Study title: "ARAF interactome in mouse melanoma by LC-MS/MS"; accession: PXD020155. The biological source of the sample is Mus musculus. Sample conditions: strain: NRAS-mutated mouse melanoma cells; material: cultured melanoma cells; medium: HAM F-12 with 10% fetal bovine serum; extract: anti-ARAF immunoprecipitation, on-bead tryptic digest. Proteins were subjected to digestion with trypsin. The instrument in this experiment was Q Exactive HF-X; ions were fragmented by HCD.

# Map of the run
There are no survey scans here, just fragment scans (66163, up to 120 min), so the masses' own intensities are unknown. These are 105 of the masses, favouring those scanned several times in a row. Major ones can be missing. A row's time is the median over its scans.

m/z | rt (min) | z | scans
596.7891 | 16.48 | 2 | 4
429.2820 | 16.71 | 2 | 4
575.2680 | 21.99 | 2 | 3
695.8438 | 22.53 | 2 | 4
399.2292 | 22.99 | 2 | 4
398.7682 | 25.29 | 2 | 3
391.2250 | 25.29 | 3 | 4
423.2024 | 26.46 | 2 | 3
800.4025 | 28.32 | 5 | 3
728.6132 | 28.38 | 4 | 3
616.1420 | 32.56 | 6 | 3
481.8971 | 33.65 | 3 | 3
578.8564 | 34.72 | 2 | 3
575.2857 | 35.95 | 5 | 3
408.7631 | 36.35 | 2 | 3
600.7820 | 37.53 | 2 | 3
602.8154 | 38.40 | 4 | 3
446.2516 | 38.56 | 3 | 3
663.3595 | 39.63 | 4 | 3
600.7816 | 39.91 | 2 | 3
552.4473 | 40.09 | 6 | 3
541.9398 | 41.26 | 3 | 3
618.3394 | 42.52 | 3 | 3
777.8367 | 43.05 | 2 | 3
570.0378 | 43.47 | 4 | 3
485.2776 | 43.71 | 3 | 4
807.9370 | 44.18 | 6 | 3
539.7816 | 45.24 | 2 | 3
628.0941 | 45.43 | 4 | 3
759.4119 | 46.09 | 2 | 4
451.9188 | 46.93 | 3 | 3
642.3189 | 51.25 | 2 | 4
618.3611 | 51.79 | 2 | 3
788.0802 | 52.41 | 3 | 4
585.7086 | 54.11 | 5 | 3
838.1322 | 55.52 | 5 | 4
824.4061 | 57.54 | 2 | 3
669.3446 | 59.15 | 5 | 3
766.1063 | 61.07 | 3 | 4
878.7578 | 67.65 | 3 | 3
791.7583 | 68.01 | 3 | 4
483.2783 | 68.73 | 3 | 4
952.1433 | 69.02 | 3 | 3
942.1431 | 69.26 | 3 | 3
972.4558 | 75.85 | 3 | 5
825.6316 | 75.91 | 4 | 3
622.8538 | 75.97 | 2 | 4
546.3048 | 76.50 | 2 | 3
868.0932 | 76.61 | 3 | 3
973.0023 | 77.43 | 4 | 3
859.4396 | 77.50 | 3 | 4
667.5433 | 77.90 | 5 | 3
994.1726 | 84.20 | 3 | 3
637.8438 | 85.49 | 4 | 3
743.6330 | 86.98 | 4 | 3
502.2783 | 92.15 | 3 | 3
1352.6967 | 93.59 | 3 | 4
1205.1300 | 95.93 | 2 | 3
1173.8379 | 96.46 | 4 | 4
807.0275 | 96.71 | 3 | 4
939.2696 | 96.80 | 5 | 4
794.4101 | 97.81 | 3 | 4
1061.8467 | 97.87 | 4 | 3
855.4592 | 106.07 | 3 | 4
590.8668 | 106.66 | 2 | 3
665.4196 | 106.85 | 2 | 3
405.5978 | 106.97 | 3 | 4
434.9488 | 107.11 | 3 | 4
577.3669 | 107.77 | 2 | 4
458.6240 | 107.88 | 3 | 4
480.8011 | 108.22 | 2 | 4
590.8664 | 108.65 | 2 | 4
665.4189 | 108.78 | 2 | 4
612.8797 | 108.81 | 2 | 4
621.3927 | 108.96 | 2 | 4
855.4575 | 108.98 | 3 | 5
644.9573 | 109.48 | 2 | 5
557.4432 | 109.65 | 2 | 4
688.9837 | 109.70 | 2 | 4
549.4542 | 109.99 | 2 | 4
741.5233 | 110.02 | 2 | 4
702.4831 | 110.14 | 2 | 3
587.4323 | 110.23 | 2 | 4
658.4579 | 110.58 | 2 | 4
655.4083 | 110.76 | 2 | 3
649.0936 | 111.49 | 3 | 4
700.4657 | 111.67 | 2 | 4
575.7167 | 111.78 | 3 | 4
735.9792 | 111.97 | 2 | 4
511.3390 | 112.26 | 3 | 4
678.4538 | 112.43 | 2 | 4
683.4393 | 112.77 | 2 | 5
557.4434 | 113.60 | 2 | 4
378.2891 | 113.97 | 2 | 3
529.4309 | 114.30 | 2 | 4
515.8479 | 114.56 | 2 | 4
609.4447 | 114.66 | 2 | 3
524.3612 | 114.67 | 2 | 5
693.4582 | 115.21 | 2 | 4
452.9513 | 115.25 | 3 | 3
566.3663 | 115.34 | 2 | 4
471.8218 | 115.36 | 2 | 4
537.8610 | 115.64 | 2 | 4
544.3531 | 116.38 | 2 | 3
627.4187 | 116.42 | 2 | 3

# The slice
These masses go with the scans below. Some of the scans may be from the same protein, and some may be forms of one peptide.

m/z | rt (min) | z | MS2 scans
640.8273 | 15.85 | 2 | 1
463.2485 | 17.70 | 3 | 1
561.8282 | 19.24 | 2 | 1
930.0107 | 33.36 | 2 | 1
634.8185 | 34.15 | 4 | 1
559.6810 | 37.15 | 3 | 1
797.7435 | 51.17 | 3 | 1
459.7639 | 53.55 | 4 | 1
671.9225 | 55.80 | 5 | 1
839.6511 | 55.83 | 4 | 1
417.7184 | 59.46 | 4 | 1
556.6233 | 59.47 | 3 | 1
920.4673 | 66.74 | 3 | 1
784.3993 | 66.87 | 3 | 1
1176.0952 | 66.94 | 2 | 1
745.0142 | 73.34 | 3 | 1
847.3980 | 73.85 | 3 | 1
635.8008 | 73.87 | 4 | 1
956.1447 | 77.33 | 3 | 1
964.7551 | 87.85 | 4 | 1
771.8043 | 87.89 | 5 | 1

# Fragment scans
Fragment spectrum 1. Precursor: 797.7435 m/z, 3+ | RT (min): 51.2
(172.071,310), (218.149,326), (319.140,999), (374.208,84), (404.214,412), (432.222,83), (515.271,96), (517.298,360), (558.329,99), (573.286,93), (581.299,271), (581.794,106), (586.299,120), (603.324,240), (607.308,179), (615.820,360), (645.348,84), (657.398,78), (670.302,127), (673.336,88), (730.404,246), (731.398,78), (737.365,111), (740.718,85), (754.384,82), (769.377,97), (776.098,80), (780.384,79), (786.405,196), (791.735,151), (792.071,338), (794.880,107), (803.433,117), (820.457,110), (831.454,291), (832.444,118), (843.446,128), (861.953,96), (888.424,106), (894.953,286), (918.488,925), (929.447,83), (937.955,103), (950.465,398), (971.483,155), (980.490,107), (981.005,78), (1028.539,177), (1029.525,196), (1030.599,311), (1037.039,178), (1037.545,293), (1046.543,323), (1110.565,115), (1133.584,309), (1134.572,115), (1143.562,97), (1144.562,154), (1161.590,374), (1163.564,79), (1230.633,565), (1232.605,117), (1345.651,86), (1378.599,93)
ID: QSLNSWNSSLLDLETLSLQSR - 40% / NEFLSPELVAAASAVADSLPFDK - 10%
Assigned peaks (first sequence):
- 1161.590: y10
- 581.299: y10 2+
- 1230.633: b11
- 1345.651: b12
- 1144.562: y10-NH3
- 791.735: precursor-H2O 3+
- 792.071: precursor-NH3 3+

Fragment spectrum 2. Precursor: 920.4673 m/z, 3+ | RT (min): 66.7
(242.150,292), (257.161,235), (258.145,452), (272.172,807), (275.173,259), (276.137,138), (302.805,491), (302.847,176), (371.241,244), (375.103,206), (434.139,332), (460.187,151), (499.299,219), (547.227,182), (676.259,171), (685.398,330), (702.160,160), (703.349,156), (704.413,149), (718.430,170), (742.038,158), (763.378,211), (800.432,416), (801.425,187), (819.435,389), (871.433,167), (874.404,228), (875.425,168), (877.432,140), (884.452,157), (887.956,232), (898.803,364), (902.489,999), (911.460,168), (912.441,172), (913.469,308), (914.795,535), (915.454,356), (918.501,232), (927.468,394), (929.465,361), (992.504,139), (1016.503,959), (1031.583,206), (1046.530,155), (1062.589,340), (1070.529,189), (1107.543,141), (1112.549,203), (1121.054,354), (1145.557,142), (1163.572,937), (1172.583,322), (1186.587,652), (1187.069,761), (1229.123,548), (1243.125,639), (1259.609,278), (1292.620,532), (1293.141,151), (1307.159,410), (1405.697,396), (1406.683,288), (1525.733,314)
ID: IQAQIDRFPIGDREGEWQTMIQK - 90%
Assigned peaks:
- 275.173: y2
- 1405.697: y11
- 703.349: y11 2+
- 1259.609: y21 2+
- 242.150: b2
- 913.469: b16 2+
- 1070.529: b18 2+
- 1121.054: b19 2+
- 1186.587: b20 2+
- 1243.125: b21 2+
- 1307.159: b22 2+
- 257.161: y2-H2O
- 258.145: y2-NH3
- 1112.549: b19-NH3 2+
- 914.795: precursor-NH3 3+

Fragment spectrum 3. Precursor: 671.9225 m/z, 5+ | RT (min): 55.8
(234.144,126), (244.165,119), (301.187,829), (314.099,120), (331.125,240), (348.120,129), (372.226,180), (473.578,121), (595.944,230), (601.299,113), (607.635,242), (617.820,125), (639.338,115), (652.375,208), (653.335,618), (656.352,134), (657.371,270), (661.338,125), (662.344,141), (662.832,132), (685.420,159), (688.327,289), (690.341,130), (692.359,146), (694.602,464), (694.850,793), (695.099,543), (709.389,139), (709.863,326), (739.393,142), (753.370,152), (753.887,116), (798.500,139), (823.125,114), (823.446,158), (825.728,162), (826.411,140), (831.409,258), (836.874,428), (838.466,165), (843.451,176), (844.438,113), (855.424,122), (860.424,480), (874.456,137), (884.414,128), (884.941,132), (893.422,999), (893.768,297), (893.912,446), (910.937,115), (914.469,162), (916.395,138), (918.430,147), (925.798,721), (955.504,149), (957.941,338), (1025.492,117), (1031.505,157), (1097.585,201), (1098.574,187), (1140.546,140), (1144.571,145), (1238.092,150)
ID: SQDSYPVSPRPFSSPSMSPSHGMSIHSLAPGK - 90%
Assigned peaks:
- 301.187: y3
- 372.226: y4
- 709.389: y7
- 1097.585: y11
- 617.820: y12 2+
- 661.338: y13 2+
- 709.863: y14 2+
- 473.578: y14 3+
- 753.370: y15 2+
- 910.937: y18 2+
- 607.635: y18 3+
- 831.409: y24 3+
- 860.424: y25 3+
- 925.798: y27 3+
- 331.125: b3
- 692.359: y7-NH3
- 1238.092: y24-NH3 2+
- 314.099: b3-NH3

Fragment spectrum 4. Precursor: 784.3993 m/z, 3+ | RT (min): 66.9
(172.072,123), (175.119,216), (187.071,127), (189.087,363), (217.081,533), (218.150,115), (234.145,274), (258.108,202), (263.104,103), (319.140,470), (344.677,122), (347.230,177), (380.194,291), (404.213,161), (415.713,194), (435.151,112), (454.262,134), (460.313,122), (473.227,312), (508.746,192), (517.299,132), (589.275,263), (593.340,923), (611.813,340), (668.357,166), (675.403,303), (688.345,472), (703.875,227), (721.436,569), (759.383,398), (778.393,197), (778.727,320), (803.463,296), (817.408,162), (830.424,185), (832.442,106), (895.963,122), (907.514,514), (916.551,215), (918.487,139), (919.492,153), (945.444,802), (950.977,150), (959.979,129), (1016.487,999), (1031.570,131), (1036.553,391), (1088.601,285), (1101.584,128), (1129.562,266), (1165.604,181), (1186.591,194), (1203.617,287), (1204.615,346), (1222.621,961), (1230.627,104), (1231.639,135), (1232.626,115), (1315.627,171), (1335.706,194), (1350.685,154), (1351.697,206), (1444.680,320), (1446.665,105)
ID: RMATEVAADALGEEWKGYVVR - 99%
Assigned peaks:
- 175.119: y1
- 593.340: y5
- 721.436: y6
- 907.514: y7
- 454.262: y7 2+
- 1036.553: y8
- 1165.604: y9
- 1222.621: y10
- 611.813: y10 2+
- 1335.706: y11
- 668.357: y11 2+
- 703.875: y12 2+
- 589.275: b5
- 688.345: b6
- 344.677: b6 2+
- 759.383: b7
- 380.194: b7 2+
- 830.424: b8
- 415.713: b8 2+
- 945.444: b9
- 473.227: b9 2+
- 1016.487: b10
- 508.746: b10 2+
- 1129.562: b11
- 1186.591: b12
- 1315.627: b13
- 1444.680: b14
- 1204.615: y10-H2O
- 778.393: precursor-H2O 3+
- 778.727: precursor-NH3 3+
- 187.071: int AD
- 258.108: int AAD
Looks chimeric with: NGFIQSLKDDPSQSTNVLGEAK (3+), giving b2 172.072, y2 218.150, b3 319.140, y4 404.213, y5 517.299, y9 918.487, y12 1230.627

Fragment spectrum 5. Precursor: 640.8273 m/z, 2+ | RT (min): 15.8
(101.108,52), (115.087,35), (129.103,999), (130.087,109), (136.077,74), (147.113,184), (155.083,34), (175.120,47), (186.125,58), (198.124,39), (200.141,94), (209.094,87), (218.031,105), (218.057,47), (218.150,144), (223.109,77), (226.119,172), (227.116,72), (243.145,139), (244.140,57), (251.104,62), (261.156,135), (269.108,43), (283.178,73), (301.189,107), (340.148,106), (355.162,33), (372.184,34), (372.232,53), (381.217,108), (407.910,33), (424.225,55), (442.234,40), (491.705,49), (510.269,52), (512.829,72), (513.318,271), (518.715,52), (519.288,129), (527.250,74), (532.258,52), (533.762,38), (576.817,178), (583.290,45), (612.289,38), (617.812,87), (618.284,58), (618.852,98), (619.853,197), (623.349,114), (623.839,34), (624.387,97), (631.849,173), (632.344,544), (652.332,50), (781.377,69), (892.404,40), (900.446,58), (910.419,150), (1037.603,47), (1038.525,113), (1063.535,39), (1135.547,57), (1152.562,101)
ID: KNKEEAAEYAK - 99%
Assigned peaks:
- 147.113: y1
- 218.150: y2
- 381.217: y3
- 652.332: y6
- 781.377: y7
- 910.419: y8
- 1038.525: y9
- 1152.562: y10
- 243.145: b2
- 900.446: b8
- 532.258: b9 2+
- 129.103: y1-H2O
- 130.087: y1-NH3
- 200.141: y2-H2O
- 892.404: y8-H2O
- 226.119: b2-NH3
- 101.108: a1
- 136.077: imm(Y)

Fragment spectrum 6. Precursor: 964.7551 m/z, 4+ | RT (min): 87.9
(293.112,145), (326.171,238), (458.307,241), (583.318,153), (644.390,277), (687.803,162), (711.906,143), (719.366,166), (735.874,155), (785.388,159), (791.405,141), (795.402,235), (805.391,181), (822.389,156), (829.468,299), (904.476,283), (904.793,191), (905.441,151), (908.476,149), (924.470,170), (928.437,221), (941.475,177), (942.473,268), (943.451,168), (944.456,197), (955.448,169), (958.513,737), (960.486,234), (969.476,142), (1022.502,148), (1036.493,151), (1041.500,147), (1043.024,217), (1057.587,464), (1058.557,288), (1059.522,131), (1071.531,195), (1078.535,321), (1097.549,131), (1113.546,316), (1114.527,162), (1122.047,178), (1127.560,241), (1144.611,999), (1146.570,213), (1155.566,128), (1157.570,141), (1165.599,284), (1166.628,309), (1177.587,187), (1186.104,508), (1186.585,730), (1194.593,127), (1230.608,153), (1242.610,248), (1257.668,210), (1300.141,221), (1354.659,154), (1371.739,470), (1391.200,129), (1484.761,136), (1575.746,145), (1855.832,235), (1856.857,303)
ID: DSSRHVILGTQQFKPNEFASQINLSVENAWGILR via the M+1 peak - 90%
Assigned peaks:
- 458.307: y4
- 644.390: y5
- 829.468: y7
- 958.513: y8
- 1057.587: y9
- 1144.611: y10
- 1371.739: y12
- 1058.557: y28 3+
- 795.402: b7
- 969.476: b17 2+
- 1043.024: b18 2+
- 1078.535: b19 2+
- 719.366: b19 3+
- 1122.047: b20 2+
- 1186.104: b21 2+
- 904.476: b24 3+
- 941.475: y8-NH3
- 1177.587: b11-NH3
- 960.486: b17-H2O 2+
- 1113.546: b20-NH3 2+
- 1391.200: b25-NH3 2+
- 942.473: y8-NH3 M+1

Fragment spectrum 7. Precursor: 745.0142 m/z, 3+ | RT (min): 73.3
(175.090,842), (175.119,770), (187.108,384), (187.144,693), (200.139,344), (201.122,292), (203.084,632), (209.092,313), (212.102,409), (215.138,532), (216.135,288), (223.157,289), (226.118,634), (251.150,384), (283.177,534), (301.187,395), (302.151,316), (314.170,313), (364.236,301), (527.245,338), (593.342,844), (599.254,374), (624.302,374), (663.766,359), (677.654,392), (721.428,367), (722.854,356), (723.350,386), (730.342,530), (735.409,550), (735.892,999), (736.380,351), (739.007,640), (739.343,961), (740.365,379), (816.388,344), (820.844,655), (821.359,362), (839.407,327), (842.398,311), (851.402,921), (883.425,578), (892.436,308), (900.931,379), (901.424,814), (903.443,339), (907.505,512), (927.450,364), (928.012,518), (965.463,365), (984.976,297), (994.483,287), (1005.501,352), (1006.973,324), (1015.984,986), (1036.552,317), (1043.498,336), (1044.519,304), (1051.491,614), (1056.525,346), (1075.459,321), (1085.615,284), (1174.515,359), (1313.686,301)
Against scan 4, this peptide measures about 118.16 Da lighter. Shared peaks include that scan's y1, y5, y6, y7 and y8.
ID: MATEVAADALGEEWKGYVVR and a calcium ion in place of two protons (+37.947 Da), position not fixed by the fragments - 90%
Assigned peaks:
- 175.119: y1
- 593.342: y5
- 721.428: y6
- 907.505: y7
- 1036.552: y8
- 722.854: y12 2+
- 851.402: y15 2+
- 900.931: y16 2+
- 965.463: y17 2+
- 1015.984: y18 2+
- 677.654: y18 3+
- 1051.491: y19 2+
- 203.084: b2
- 820.844: b15 2+
- 842.398: y15-H2O 2+
- 892.436: y16-NH3 2+
- 1006.973: y18-H2O 2+
- 175.090: a2
- 739.007: precursor-H2O 3+
- 739.343: precursor-NH3 3+
- 723.350: y12 2+ M+1

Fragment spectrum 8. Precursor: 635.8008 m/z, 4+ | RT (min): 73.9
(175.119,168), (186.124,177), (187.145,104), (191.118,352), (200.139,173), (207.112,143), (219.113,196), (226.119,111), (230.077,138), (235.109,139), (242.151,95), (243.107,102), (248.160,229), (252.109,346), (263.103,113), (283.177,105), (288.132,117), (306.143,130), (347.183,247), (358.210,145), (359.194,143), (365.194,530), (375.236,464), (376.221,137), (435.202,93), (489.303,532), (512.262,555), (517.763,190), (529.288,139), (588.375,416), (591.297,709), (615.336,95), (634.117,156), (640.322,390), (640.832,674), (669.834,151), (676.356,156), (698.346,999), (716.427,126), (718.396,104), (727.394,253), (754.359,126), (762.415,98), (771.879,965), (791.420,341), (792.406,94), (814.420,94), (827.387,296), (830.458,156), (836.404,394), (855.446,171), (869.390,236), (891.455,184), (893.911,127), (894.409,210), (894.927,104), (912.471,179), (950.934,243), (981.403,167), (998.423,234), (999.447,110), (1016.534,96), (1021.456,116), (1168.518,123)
ID: HNIFQNDEFDVFSRDSVDLSR - 99%
Assigned peaks:
- 175.119: y1
- 375.236: y3
- 676.356: y6
- 517.763: y9 2+
- 591.297: y10 2+
- 640.832: y11 2+
- 698.346: y12 2+
- 771.879: y13 2+
- 836.404: y14 2+
- 893.911: y15 2+
- 950.934: y16 2+
- 252.109: b2
- 365.194: b3
- 512.262: b4
- 640.322: b5
- 754.359: b6
- 869.390: b7
- 435.202: b7 2+
- 998.423: b8
- 358.210: y3-NH3
- 827.387: y14-H2O 2+
- 347.183: b3-H2O
- 981.403: b8-NH3
- 207.112: int FS-CO
- 230.077: int ND
- 235.109: int FS
- 243.107: int QN
- 263.103: int FD
- 894.409: y15 2+ M+1

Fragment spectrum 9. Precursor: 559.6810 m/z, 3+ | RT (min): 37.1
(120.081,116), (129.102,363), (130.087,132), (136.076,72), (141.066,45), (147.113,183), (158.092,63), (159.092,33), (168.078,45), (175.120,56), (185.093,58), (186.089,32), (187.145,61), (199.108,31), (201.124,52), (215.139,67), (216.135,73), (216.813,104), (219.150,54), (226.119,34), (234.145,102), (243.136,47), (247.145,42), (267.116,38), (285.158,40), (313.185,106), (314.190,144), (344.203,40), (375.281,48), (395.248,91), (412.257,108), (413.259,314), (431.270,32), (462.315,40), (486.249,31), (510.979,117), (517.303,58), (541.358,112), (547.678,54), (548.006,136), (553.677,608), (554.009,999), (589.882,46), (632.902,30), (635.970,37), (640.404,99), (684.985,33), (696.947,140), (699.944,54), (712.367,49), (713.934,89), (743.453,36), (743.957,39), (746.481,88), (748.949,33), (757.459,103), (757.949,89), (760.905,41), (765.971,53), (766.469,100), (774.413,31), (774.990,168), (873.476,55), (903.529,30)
ID: QGVLTHGRVRLLLSK - 99%
Assigned peaks:
- 147.113: y1
- 234.145: y2
- 589.882: y10 2+
- 640.404: y11 2+
- 696.947: y12 2+
- 746.481: y13 2+
- 774.990: y14 2+
- 186.089: b2
- 285.158: b3
- 765.971: b14 2+
- 129.102: y1-H2O
- 130.087: y1-NH3
- 216.135: y2-H2O
- 766.469: y14-NH3 2+
- 168.078: b2-H2O
- 713.934: b13-NH3 2+
- 757.459: b14-NH3 2+
- 158.092: a2
- 553.677: precursor-H2O 3+
- 554.009: precursor-NH3 3+
- 187.145: int LT-CO
- 201.124: int LS
- 215.139: int LT

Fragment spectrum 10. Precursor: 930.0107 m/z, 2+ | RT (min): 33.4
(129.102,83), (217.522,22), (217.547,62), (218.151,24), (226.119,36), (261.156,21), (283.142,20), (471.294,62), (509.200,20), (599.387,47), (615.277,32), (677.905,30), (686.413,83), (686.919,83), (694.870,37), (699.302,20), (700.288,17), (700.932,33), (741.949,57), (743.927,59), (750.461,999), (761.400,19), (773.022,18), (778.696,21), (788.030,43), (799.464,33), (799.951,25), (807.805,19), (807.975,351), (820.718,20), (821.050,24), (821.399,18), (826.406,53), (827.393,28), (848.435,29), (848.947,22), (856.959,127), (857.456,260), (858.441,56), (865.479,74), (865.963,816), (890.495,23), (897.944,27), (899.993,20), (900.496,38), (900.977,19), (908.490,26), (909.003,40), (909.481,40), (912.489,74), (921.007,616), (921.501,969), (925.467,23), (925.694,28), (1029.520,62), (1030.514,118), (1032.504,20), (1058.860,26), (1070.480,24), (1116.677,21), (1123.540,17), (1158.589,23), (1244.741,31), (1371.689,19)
ID: EDDVRQYVVRKPLNK - 99%
Assigned peaks:
- 261.156: y2
- 471.294: y4
- 599.387: y5
- 1116.677: y9
- 1244.741: y10
- 700.932: y11 2+
- 750.461: y12 2+
- 807.975: y13 2+
- 865.479: y14 2+
- 615.277: b5
- 694.870: b11 2+
- 799.951: b13 2+
- 856.959: b14 2+
- 129.102: y1-H2O
- 741.949: y12-NH3 2+
- 799.464: y13-NH3 2+
- 1371.689: b11-NH3
- 848.435: b14-NH3 2+
- 921.007: precursor-H2O 2+
- 921.501: precursor-NH3 2+
- 857.456: b14 2+ M+1

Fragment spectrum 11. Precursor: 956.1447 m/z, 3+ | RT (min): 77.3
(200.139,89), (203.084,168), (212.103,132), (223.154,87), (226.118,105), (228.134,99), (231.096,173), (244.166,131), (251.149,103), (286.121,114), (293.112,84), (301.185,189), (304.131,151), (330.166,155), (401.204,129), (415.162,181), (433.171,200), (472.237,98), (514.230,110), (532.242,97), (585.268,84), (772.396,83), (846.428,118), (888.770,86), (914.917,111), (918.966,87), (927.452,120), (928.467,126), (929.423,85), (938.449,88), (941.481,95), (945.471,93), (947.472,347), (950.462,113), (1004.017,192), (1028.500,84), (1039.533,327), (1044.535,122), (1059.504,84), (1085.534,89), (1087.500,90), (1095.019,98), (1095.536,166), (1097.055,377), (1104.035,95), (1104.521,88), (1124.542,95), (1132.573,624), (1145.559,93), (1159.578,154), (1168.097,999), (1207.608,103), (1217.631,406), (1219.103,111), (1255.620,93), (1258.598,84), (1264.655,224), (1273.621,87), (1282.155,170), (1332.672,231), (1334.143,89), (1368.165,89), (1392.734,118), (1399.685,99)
Relative to scan 7, this peptide measures about 633.39 Da heavier. The peaks in common include that scan's b2. Moved by the same mass, divided by the ion's charge: that scan's y12 2+ to 1039.533 (y19 2+ here), y15 2+ to 1168.097 (y22 2+ here), y17 2+ to 1282.155 (y24 2+ here), y18 2+ to 1332.672 (y25 2+ here), y19 2+ to 1368.165 (y26 2+ here).
ID: MATEVAADALGEEWKGYVVRISGGNDK - 90%
Assigned peaks:
- 846.428: y8
- 1264.655: y12
- 1392.734: y13
- 918.966: y16 2+
- 947.472: y17 2+
- 1004.017: y18 2+
- 1039.533: y19 2+
- 1097.055: y20 2+
- 1132.573: y21 2+
- 1168.097: y22 2+
- 1282.155: y24 2+
- 1332.672: y25 2+
- 1368.165: y26 2+
- 203.084: b2
- 304.131: b3
- 433.171: b4
- 532.242: b5
- 1145.559: b21 2+
- 1217.631: b23 2+
- 928.467: y9-NH3
- 1159.578: y22-NH3 2+
- 1273.621: y24-NH3 2+
- 286.121: b3-H2O
- 415.162: b4-H2O
- 514.230: b5-H2O
- 585.268: b6-H2O
- 950.462: precursor-NH3 3+
- 231.096: int TE
- 330.166: int TEV
- 401.204: int ATEV

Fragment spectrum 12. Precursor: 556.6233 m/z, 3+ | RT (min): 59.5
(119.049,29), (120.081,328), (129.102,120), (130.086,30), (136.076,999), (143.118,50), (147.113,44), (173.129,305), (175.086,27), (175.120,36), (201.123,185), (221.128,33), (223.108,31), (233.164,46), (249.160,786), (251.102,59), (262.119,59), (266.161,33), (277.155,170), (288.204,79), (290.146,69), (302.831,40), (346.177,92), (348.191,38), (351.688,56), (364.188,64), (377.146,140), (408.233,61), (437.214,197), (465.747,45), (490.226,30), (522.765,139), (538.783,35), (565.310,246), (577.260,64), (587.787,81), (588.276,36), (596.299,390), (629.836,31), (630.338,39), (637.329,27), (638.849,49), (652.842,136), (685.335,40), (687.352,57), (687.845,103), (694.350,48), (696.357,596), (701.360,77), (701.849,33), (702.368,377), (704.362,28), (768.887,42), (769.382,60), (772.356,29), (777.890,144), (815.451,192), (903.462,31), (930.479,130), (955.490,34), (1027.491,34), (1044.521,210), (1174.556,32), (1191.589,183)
ID: LYSLFNDIHKFRD - 99%
Assigned peaks:
- 290.146: y2
- 437.214: y3
- 565.310: y4
- 702.368: y5
- 351.688: y5 2+
- 815.451: y6
- 408.233: y6 2+
- 930.479: y7
- 465.747: y7 2+
- 1044.521: y8
- 522.765: y8 2+
- 1191.589: y9
- 596.299: y9 2+
- 652.842: y10 2+
- 696.357: y11 2+
- 777.890: y12 2+
- 277.155: b2
- 364.188: b3
- 685.335: y5-NH3
- 1027.491: y8-NH3
- 1174.556: y9-NH3
- 587.787: y9-NH3 2+
- 687.352: y11-H2O 2+
- 687.845: y11-NH3 2+
- 768.887: y12-H2O 2+
- 769.382: y12-NH3 2+
- 346.177: b3-H2O
- 249.160: a2
- 173.129: int SL-CO
- 201.123: int SL
- 223.108: int YS-CO
- 251.102: int YS
- 262.119: int FN
- 266.161: int HK
- 348.191: int SLF
- 377.146: int FND
- 490.226: int LFND
- 120.081: imm(F)
- 136.076: imm(Y)

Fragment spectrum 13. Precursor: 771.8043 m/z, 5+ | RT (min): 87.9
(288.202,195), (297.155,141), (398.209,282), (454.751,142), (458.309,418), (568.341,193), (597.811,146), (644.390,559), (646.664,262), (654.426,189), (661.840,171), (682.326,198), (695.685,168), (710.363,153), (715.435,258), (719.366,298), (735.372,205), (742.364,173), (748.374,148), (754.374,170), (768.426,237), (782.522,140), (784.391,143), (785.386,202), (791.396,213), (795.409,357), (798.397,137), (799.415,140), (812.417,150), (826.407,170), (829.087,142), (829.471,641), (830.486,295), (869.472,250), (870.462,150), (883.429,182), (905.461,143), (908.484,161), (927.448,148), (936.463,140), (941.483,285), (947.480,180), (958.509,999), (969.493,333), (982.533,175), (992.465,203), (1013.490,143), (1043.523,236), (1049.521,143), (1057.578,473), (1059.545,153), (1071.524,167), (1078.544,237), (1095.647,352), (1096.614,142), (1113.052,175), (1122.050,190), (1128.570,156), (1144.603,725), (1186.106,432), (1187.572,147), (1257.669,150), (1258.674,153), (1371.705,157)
ID: DSSRHVILGTQQFKPNEFASQINLSVENAWGILR - 99%
Assigned peaks:
- 288.202: y2
- 458.309: y4
- 644.390: y5
- 715.435: y6
- 829.471: y7
- 958.509: y8
- 1057.578: y9
- 1144.603: y10
- 682.326: b6
- 795.409: b7
- 398.209: b7 2+
- 908.484: b8
- 454.751: b8 2+
- 597.811: b11 2+
- 661.840: b12 2+
- 735.372: b13 2+
- 799.415: b14 2+
- 969.493: b17 2+
- 646.664: b17 3+
- 695.685: b18 3+
- 1078.544: b19 2+
- 719.366: b19 3+
- 1122.050: b20 2+
- 748.374: b20 3+
- 1186.106: b21 2+
- 941.483: y8-NH3
- 1049.521: b10-NH3
- 1113.052: b20-H2O 2+

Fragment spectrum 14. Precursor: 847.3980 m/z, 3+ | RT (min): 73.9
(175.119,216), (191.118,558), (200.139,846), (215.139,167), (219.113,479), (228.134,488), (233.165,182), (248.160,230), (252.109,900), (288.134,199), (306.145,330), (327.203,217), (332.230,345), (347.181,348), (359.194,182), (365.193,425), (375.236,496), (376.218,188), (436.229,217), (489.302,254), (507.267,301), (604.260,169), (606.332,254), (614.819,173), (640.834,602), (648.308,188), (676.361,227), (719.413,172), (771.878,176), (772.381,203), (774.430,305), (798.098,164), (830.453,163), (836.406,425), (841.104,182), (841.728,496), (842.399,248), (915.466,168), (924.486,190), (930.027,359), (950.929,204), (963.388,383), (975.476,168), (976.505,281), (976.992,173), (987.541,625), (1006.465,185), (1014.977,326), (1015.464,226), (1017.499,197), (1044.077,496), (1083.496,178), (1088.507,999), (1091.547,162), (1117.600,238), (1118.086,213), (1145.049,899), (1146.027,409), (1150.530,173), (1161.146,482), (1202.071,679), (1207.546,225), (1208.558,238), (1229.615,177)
Same neutral mass as scan 8, at another charge and at about the same time. Shared peaks include that scan's b3, y1, y3, y6, y11 2+, y13 2+, y14 2+ and y16 2+.
ID: HNIFQNDEFDVFSRDSVDLSR - 99%
Assigned peaks:
- 175.119: y1
- 375.236: y3
- 676.361: y6
- 640.834: y11 2+
- 771.878: y13 2+
- 836.406: y14 2+
- 950.929: y16 2+
- 1014.977: y17 2+
- 1088.507: y18 2+
- 1145.049: y19 2+
- 1202.071: y20 2+
- 252.109: b2
- 365.193: b3
- 1083.496: b18 2+
- 1017.499: y9-NH3
- 1006.465: y17-NH3 2+
- 347.181: b3-H2O
- 841.728: precursor-NH3 3+
- 772.381: y13 2+ M+1

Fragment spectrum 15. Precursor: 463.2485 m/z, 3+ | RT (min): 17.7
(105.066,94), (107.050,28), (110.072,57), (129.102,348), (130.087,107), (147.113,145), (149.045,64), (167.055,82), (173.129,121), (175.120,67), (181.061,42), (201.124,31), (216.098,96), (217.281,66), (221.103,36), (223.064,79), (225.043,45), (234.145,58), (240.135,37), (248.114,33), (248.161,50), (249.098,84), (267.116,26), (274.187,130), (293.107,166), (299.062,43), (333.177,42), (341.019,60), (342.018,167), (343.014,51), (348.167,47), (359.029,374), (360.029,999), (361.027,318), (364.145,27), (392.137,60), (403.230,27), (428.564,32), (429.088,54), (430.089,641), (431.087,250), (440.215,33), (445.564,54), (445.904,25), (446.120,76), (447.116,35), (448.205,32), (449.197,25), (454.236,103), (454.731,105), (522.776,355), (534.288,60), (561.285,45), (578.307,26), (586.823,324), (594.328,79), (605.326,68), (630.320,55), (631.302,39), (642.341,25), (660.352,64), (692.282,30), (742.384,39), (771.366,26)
ID: SQKPRDSSVEVR - 90%
Assigned peaks:
- 175.120: y1
- 274.187: y2
- 403.230: y3
- 522.776: y9 2+
- 586.823: y10 2+
- 216.098: b2
- 578.307: y10-NH3 2+
- 642.341: y11-NH3 2+

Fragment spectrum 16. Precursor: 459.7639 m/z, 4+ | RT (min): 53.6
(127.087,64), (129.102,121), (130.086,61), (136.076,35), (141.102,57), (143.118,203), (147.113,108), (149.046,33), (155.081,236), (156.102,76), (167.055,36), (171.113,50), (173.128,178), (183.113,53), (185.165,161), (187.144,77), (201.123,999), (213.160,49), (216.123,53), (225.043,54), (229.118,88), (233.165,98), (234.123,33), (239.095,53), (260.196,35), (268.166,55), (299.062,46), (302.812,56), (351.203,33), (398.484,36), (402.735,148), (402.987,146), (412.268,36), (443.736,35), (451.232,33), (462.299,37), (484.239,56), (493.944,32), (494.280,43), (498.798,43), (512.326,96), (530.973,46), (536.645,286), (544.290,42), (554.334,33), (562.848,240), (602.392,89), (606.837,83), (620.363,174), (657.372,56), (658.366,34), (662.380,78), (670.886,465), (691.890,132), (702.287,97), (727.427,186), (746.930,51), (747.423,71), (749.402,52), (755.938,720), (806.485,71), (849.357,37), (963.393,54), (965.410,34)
ID: DIPGLTDTTVPRRLGPK - 99%
Assigned peaks:
- 147.113: y1
- 412.268: y7 2+
- 512.326: y9 2+
- 562.848: y10 2+
- 620.363: y11 2+
- 670.886: y12 2+
- 727.427: y13 2+
- 755.938: y14 2+
- 536.645: y15 3+
- 402.735: y15 4+
- 229.118: b2
- 129.102: y1-H2O
- 130.086: y1-NH3
- 554.334: y10-NH3 2+
- 746.930: y14-H2O 2+
- 747.423: y14-NH3 2+
- 201.123: a2
- 127.087: int PG-CO
- 143.118: int GL-CO
- 155.081: int PG
- 171.113: int GL
- 268.166: int IPG
- 484.239: int PGLTD
- 402.987: y15 4+ M+1

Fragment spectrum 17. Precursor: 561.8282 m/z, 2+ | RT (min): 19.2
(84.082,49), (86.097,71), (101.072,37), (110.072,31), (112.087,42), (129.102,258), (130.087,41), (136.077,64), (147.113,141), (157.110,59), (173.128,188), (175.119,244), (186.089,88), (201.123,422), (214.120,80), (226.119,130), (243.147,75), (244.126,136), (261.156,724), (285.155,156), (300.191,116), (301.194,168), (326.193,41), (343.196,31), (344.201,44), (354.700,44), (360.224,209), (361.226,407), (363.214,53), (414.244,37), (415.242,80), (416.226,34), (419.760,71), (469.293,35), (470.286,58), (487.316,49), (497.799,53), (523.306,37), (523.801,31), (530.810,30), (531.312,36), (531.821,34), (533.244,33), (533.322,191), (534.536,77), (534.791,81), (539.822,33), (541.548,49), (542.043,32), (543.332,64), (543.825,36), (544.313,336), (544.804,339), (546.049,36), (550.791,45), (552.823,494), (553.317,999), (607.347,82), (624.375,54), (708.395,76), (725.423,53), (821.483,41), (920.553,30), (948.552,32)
Against scan 9, the neutral mass is about 554.38 Da lighter. The peaks in common include scan 9's b2 and b3. Shifted by that mass, divided by the ion's charge: scan 9's y11 2+ to 363.214 (y6 2+ here), y12 2+ to 419.760 (y7 2+ here), y13 2+ to 469.293 (y8 2+ here), y14 2+ to 497.799 (y9 2+ here).
ID: QGVLTHGRVR - 99%
Assigned peaks:
- 175.119: y1
- 487.316: y4
- 624.375: y5
- 725.423: y6
- 363.214: y6 2+
- 419.760: y7 2+
- 469.293: y8 2+
- 497.799: y9 2+
- 186.089: b2
- 285.155: b3
- 948.552: b9
- 157.110: y1-H2O
- 470.286: y4-NH3
- 607.347: y5-NH3
- 708.395: y6-NH3
- 354.700: y6-NH3 2+
- 821.483: y7-NH3
- 920.553: y8-NH3
- 101.072: a1
- 552.823: precursor-H2O 2+
- 553.317: precursor-NH3 2+
- 86.097: imm(L/I)
- 110.072: imm(H)
- 112.087: imm(R-NH3)

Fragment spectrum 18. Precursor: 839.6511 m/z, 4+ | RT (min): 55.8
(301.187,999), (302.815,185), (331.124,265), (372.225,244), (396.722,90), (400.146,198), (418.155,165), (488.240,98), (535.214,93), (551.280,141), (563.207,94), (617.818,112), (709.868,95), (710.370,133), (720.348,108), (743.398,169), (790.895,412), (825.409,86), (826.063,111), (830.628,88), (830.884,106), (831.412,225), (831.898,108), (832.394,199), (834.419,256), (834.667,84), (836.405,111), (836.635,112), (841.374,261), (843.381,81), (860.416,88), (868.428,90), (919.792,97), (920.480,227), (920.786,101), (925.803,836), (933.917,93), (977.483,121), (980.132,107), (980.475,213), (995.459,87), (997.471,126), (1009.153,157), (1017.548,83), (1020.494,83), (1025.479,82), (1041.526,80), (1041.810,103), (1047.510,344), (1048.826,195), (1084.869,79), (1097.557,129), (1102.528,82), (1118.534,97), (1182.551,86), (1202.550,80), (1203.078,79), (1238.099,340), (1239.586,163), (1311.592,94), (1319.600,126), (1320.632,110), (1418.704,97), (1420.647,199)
The same neutral mass as scan 3, at another charge and at about the same time. Shared peaks include that scan's b3, y3, y4, y12 2+, y14 2+, y24 3+ and y27 3+.
ID: SQDSYPVSPRPFSSPSMSPSHGMSIHSLAPGK - 90%
Assigned peaks:
- 301.187: y3
- 372.225: y4
- 1097.557: y11
- 617.818: y12 2+
- 1418.704: y14
- 709.868: y14 2+
- 831.412: y24 3+
- 925.803: y27 3+
- 980.132: y28 3+
- 1009.153: y29 3+
- 1047.510: y30 3+
- 331.124: b3
- 418.155: b4
- 860.416: b16 2+
- 995.459: b28 3+
- 1238.099: y24-NH3 2+
- 400.146: b4-H2O
- 563.207: b5-H2O
- 710.370: y14 2+ M+1
- 980.475: y28 3+ M+1

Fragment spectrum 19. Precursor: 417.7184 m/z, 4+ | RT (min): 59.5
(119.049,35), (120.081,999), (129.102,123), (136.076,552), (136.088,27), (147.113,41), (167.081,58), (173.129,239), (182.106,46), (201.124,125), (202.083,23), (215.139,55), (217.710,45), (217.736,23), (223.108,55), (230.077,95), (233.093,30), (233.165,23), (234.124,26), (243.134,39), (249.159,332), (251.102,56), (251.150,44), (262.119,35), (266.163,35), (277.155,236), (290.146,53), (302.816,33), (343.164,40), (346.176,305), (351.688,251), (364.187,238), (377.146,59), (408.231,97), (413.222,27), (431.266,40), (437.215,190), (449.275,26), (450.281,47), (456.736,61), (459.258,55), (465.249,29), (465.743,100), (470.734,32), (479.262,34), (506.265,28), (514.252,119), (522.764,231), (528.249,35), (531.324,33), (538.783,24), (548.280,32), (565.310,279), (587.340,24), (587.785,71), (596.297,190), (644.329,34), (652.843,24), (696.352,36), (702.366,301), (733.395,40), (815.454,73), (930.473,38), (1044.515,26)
The same neutral mass as scan 12, at another charge and at about the same time. Shared peaks include scan 12's y6 2+, y7, y7 2+, y8, y8 2+, y9 2+, y10 2+ and y11 2+.
ID: LYSLFNDIHKFRD - 99%
Assigned peaks:
- 290.146: y2
- 437.215: y3
- 565.310: y4
- 702.366: y5
- 351.688: y5 2+
- 815.454: y6
- 408.231: y6 2+
- 930.473: y7
- 465.743: y7 2+
- 1044.515: y8
- 522.764: y8 2+
- 596.297: y9 2+
- 652.843: y10 2+
- 696.352: y11 2+
- 277.155: b2
- 364.187: b3
- 548.280: y4-NH3
- 456.736: y7-H2O 2+
- 514.252: y8-NH3 2+
- 587.785: y9-NH3 2+
- 644.329: y10-NH3 2+
- 346.176: b3-H2O
- 459.258: b4-H2O
- 249.159: a2
- 413.222: precursor-H2O 4+
- 173.129: int SL-CO
- 201.124: int SL
- 202.083: int ND-CO
- 223.108: int YS-CO
- 230.077: int ND
- 233.093: int YS-H2O
- 234.124: int FN-CO
- 251.102: int YS
- 251.150: int IH
- 262.119: int FN
- 266.163: int HK
- 343.164: int NDI
- 377.146: int FND
- 120.081: imm(F)
- 136.076: imm(Y)

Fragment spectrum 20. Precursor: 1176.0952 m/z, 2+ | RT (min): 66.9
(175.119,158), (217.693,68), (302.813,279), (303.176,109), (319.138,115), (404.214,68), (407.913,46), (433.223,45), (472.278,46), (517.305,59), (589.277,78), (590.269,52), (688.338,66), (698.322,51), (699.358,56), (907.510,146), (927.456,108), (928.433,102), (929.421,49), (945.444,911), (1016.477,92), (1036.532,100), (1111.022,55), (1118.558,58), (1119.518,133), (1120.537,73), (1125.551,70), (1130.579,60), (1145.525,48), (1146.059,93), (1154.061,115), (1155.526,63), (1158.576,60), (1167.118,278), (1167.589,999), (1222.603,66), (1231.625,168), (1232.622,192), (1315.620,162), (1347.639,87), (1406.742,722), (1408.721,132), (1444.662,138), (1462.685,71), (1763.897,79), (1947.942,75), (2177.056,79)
The same neutral mass as scan 4, at another charge and at about the same time. Recurring here: that scan's b9, b10, b13, b14, y1, y7, y8 and y10.
ID: RMATEVAADALGEEWKGYVVR - 90%
Assigned peaks:
- 175.119: y1
- 907.510: y7
- 1036.532: y8
- 1222.603: y10
- 1406.742: y12
- 589.277: b5
- 688.338: b6
- 945.444: b9
- 1016.477: b10
- 1315.620: b13
- 1444.662: b14
- 2177.056: b20
- 928.433: b9-NH3
- 1167.589: precursor-NH3 2+

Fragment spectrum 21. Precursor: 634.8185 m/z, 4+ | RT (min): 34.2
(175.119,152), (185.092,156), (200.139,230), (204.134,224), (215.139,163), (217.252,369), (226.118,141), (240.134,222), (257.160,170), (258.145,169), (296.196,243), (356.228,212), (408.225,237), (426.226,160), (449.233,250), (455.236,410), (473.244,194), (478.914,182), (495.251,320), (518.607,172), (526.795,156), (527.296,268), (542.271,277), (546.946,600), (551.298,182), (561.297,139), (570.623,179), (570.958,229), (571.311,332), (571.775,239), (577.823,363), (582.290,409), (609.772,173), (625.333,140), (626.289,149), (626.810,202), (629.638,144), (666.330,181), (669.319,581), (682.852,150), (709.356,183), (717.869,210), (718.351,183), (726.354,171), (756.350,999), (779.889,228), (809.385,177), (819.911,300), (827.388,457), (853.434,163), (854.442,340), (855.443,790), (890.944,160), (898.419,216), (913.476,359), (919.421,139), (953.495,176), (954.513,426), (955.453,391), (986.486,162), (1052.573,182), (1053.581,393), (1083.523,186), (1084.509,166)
ID: KEEAKLPQQSHSAFGAASSSSGFGK - 99%
Assigned peaks:
- 204.134: y2
- 408.225: y4
- 495.251: y5
- 582.290: y6
- 669.319: y7
- 756.350: y8
- 827.388: y9
- 898.419: y10
- 955.453: y11
- 919.421: y19 2+
- 258.145: b2
- 1052.573: b9
- 526.795: b9 2+
- 426.226: b11 3+
- 455.236: b12 3+
- 717.869: b13 2+
- 478.914: b13 3+
- 819.911: b15 2+
- 546.946: b15 3+
- 855.443: b16 2+
- 570.623: b16 3+
- 890.944: b17 2+
- 809.385: y9-H2O
- 1084.509: y12-H2O
- 240.134: b2-H2O
- 185.092: b3-H2O 2+
- 561.297: b10-H2O 2+
- 709.356: b13-NH3 2+
- 200.139: int AK
- 226.118: int PQ
- 570.958: b16 3+ M+1

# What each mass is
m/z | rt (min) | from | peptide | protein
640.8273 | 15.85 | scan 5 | KNKEEAAEYAK | Rps6
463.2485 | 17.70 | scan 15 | SQKPRDSSVEVR | Eif3d
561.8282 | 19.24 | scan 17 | QGVLTHGRVR | Rps6
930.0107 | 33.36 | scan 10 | EDDVRQYVVRKPLNK | Rps6
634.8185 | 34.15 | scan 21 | KEEAKLPQQSHSAFGAASSSSGFGK | Ddx42
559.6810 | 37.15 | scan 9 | QGVLTHGRVRLLLSK | Rps6
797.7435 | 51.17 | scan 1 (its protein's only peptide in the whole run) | QSLNSWNSSLLDLETLSLQSR (only a guess) | Proser3, if the peptide is right (rests on one peptide)
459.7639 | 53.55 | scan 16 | DIPGLTDTTVPRRLGPK | Rps6
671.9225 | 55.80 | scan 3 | SQDSYPVSPRPFSSPSMSPSHGMSIHSLAPGK | Ranbp9
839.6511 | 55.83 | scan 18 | SQDSYPVSPRPFSSPSMSPSHGMSIHSLAPGK | Ranbp9
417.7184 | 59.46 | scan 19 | LYSLFNDIHKFRD | Ccn1
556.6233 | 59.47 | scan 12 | LYSLFNDIHKFRD | Ccn1
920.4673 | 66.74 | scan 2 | IQAQIDRFPIGDREGEWQTMIQK | Ranbp9
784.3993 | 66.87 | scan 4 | RMATEVAADALGEEWKGYVVR | Rps6
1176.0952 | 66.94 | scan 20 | RMATEVAADALGEEWKGYVVR | Rps6
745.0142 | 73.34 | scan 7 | MATEVAADALGEEWKGYVVR with a calcium ion in place of two protons (+37.947 Da) (unlocalised) | Rps6
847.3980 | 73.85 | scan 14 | HNIFQNDEFDVFSRDSVDLSR | Ascc2
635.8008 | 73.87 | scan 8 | HNIFQNDEFDVFSRDSVDLSR | Ascc2
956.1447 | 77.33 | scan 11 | MATEVAADALGEEWKGYVVRISGGNDK | Rps6
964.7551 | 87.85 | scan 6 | DSSRHVILGTQQFKPNEFASQINLSVENAWGILR via the M+1 peak | Eif3d
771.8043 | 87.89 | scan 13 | DSSRHVILGTQQFKPNEFASQINLSVENAWGILR | Eif3d

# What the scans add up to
- Scans 2, 3 and 18: 2 peptides of Ran-binding protein 9 (Ranbp9, P69566). These scans cover residues 274-296 and 395-426 of its 653 residues.
- Scans 4, 5, 7, 9, 10, 11, 16, 17 and 20: 8 peptides of Small ribosomal subunit protein eS6 (Rps6, P62754). These scans cover residues 31-58, 65-79, 120-136, 150-164 and 201-211 of its 249 residues.
- Scans 6, 13 and 15: 2 peptides of Eukaryotic translation initiation factor 3 subunit D (Eif3d, O70194). These scans cover residues 154-165 and 459-492 of its 548 residues.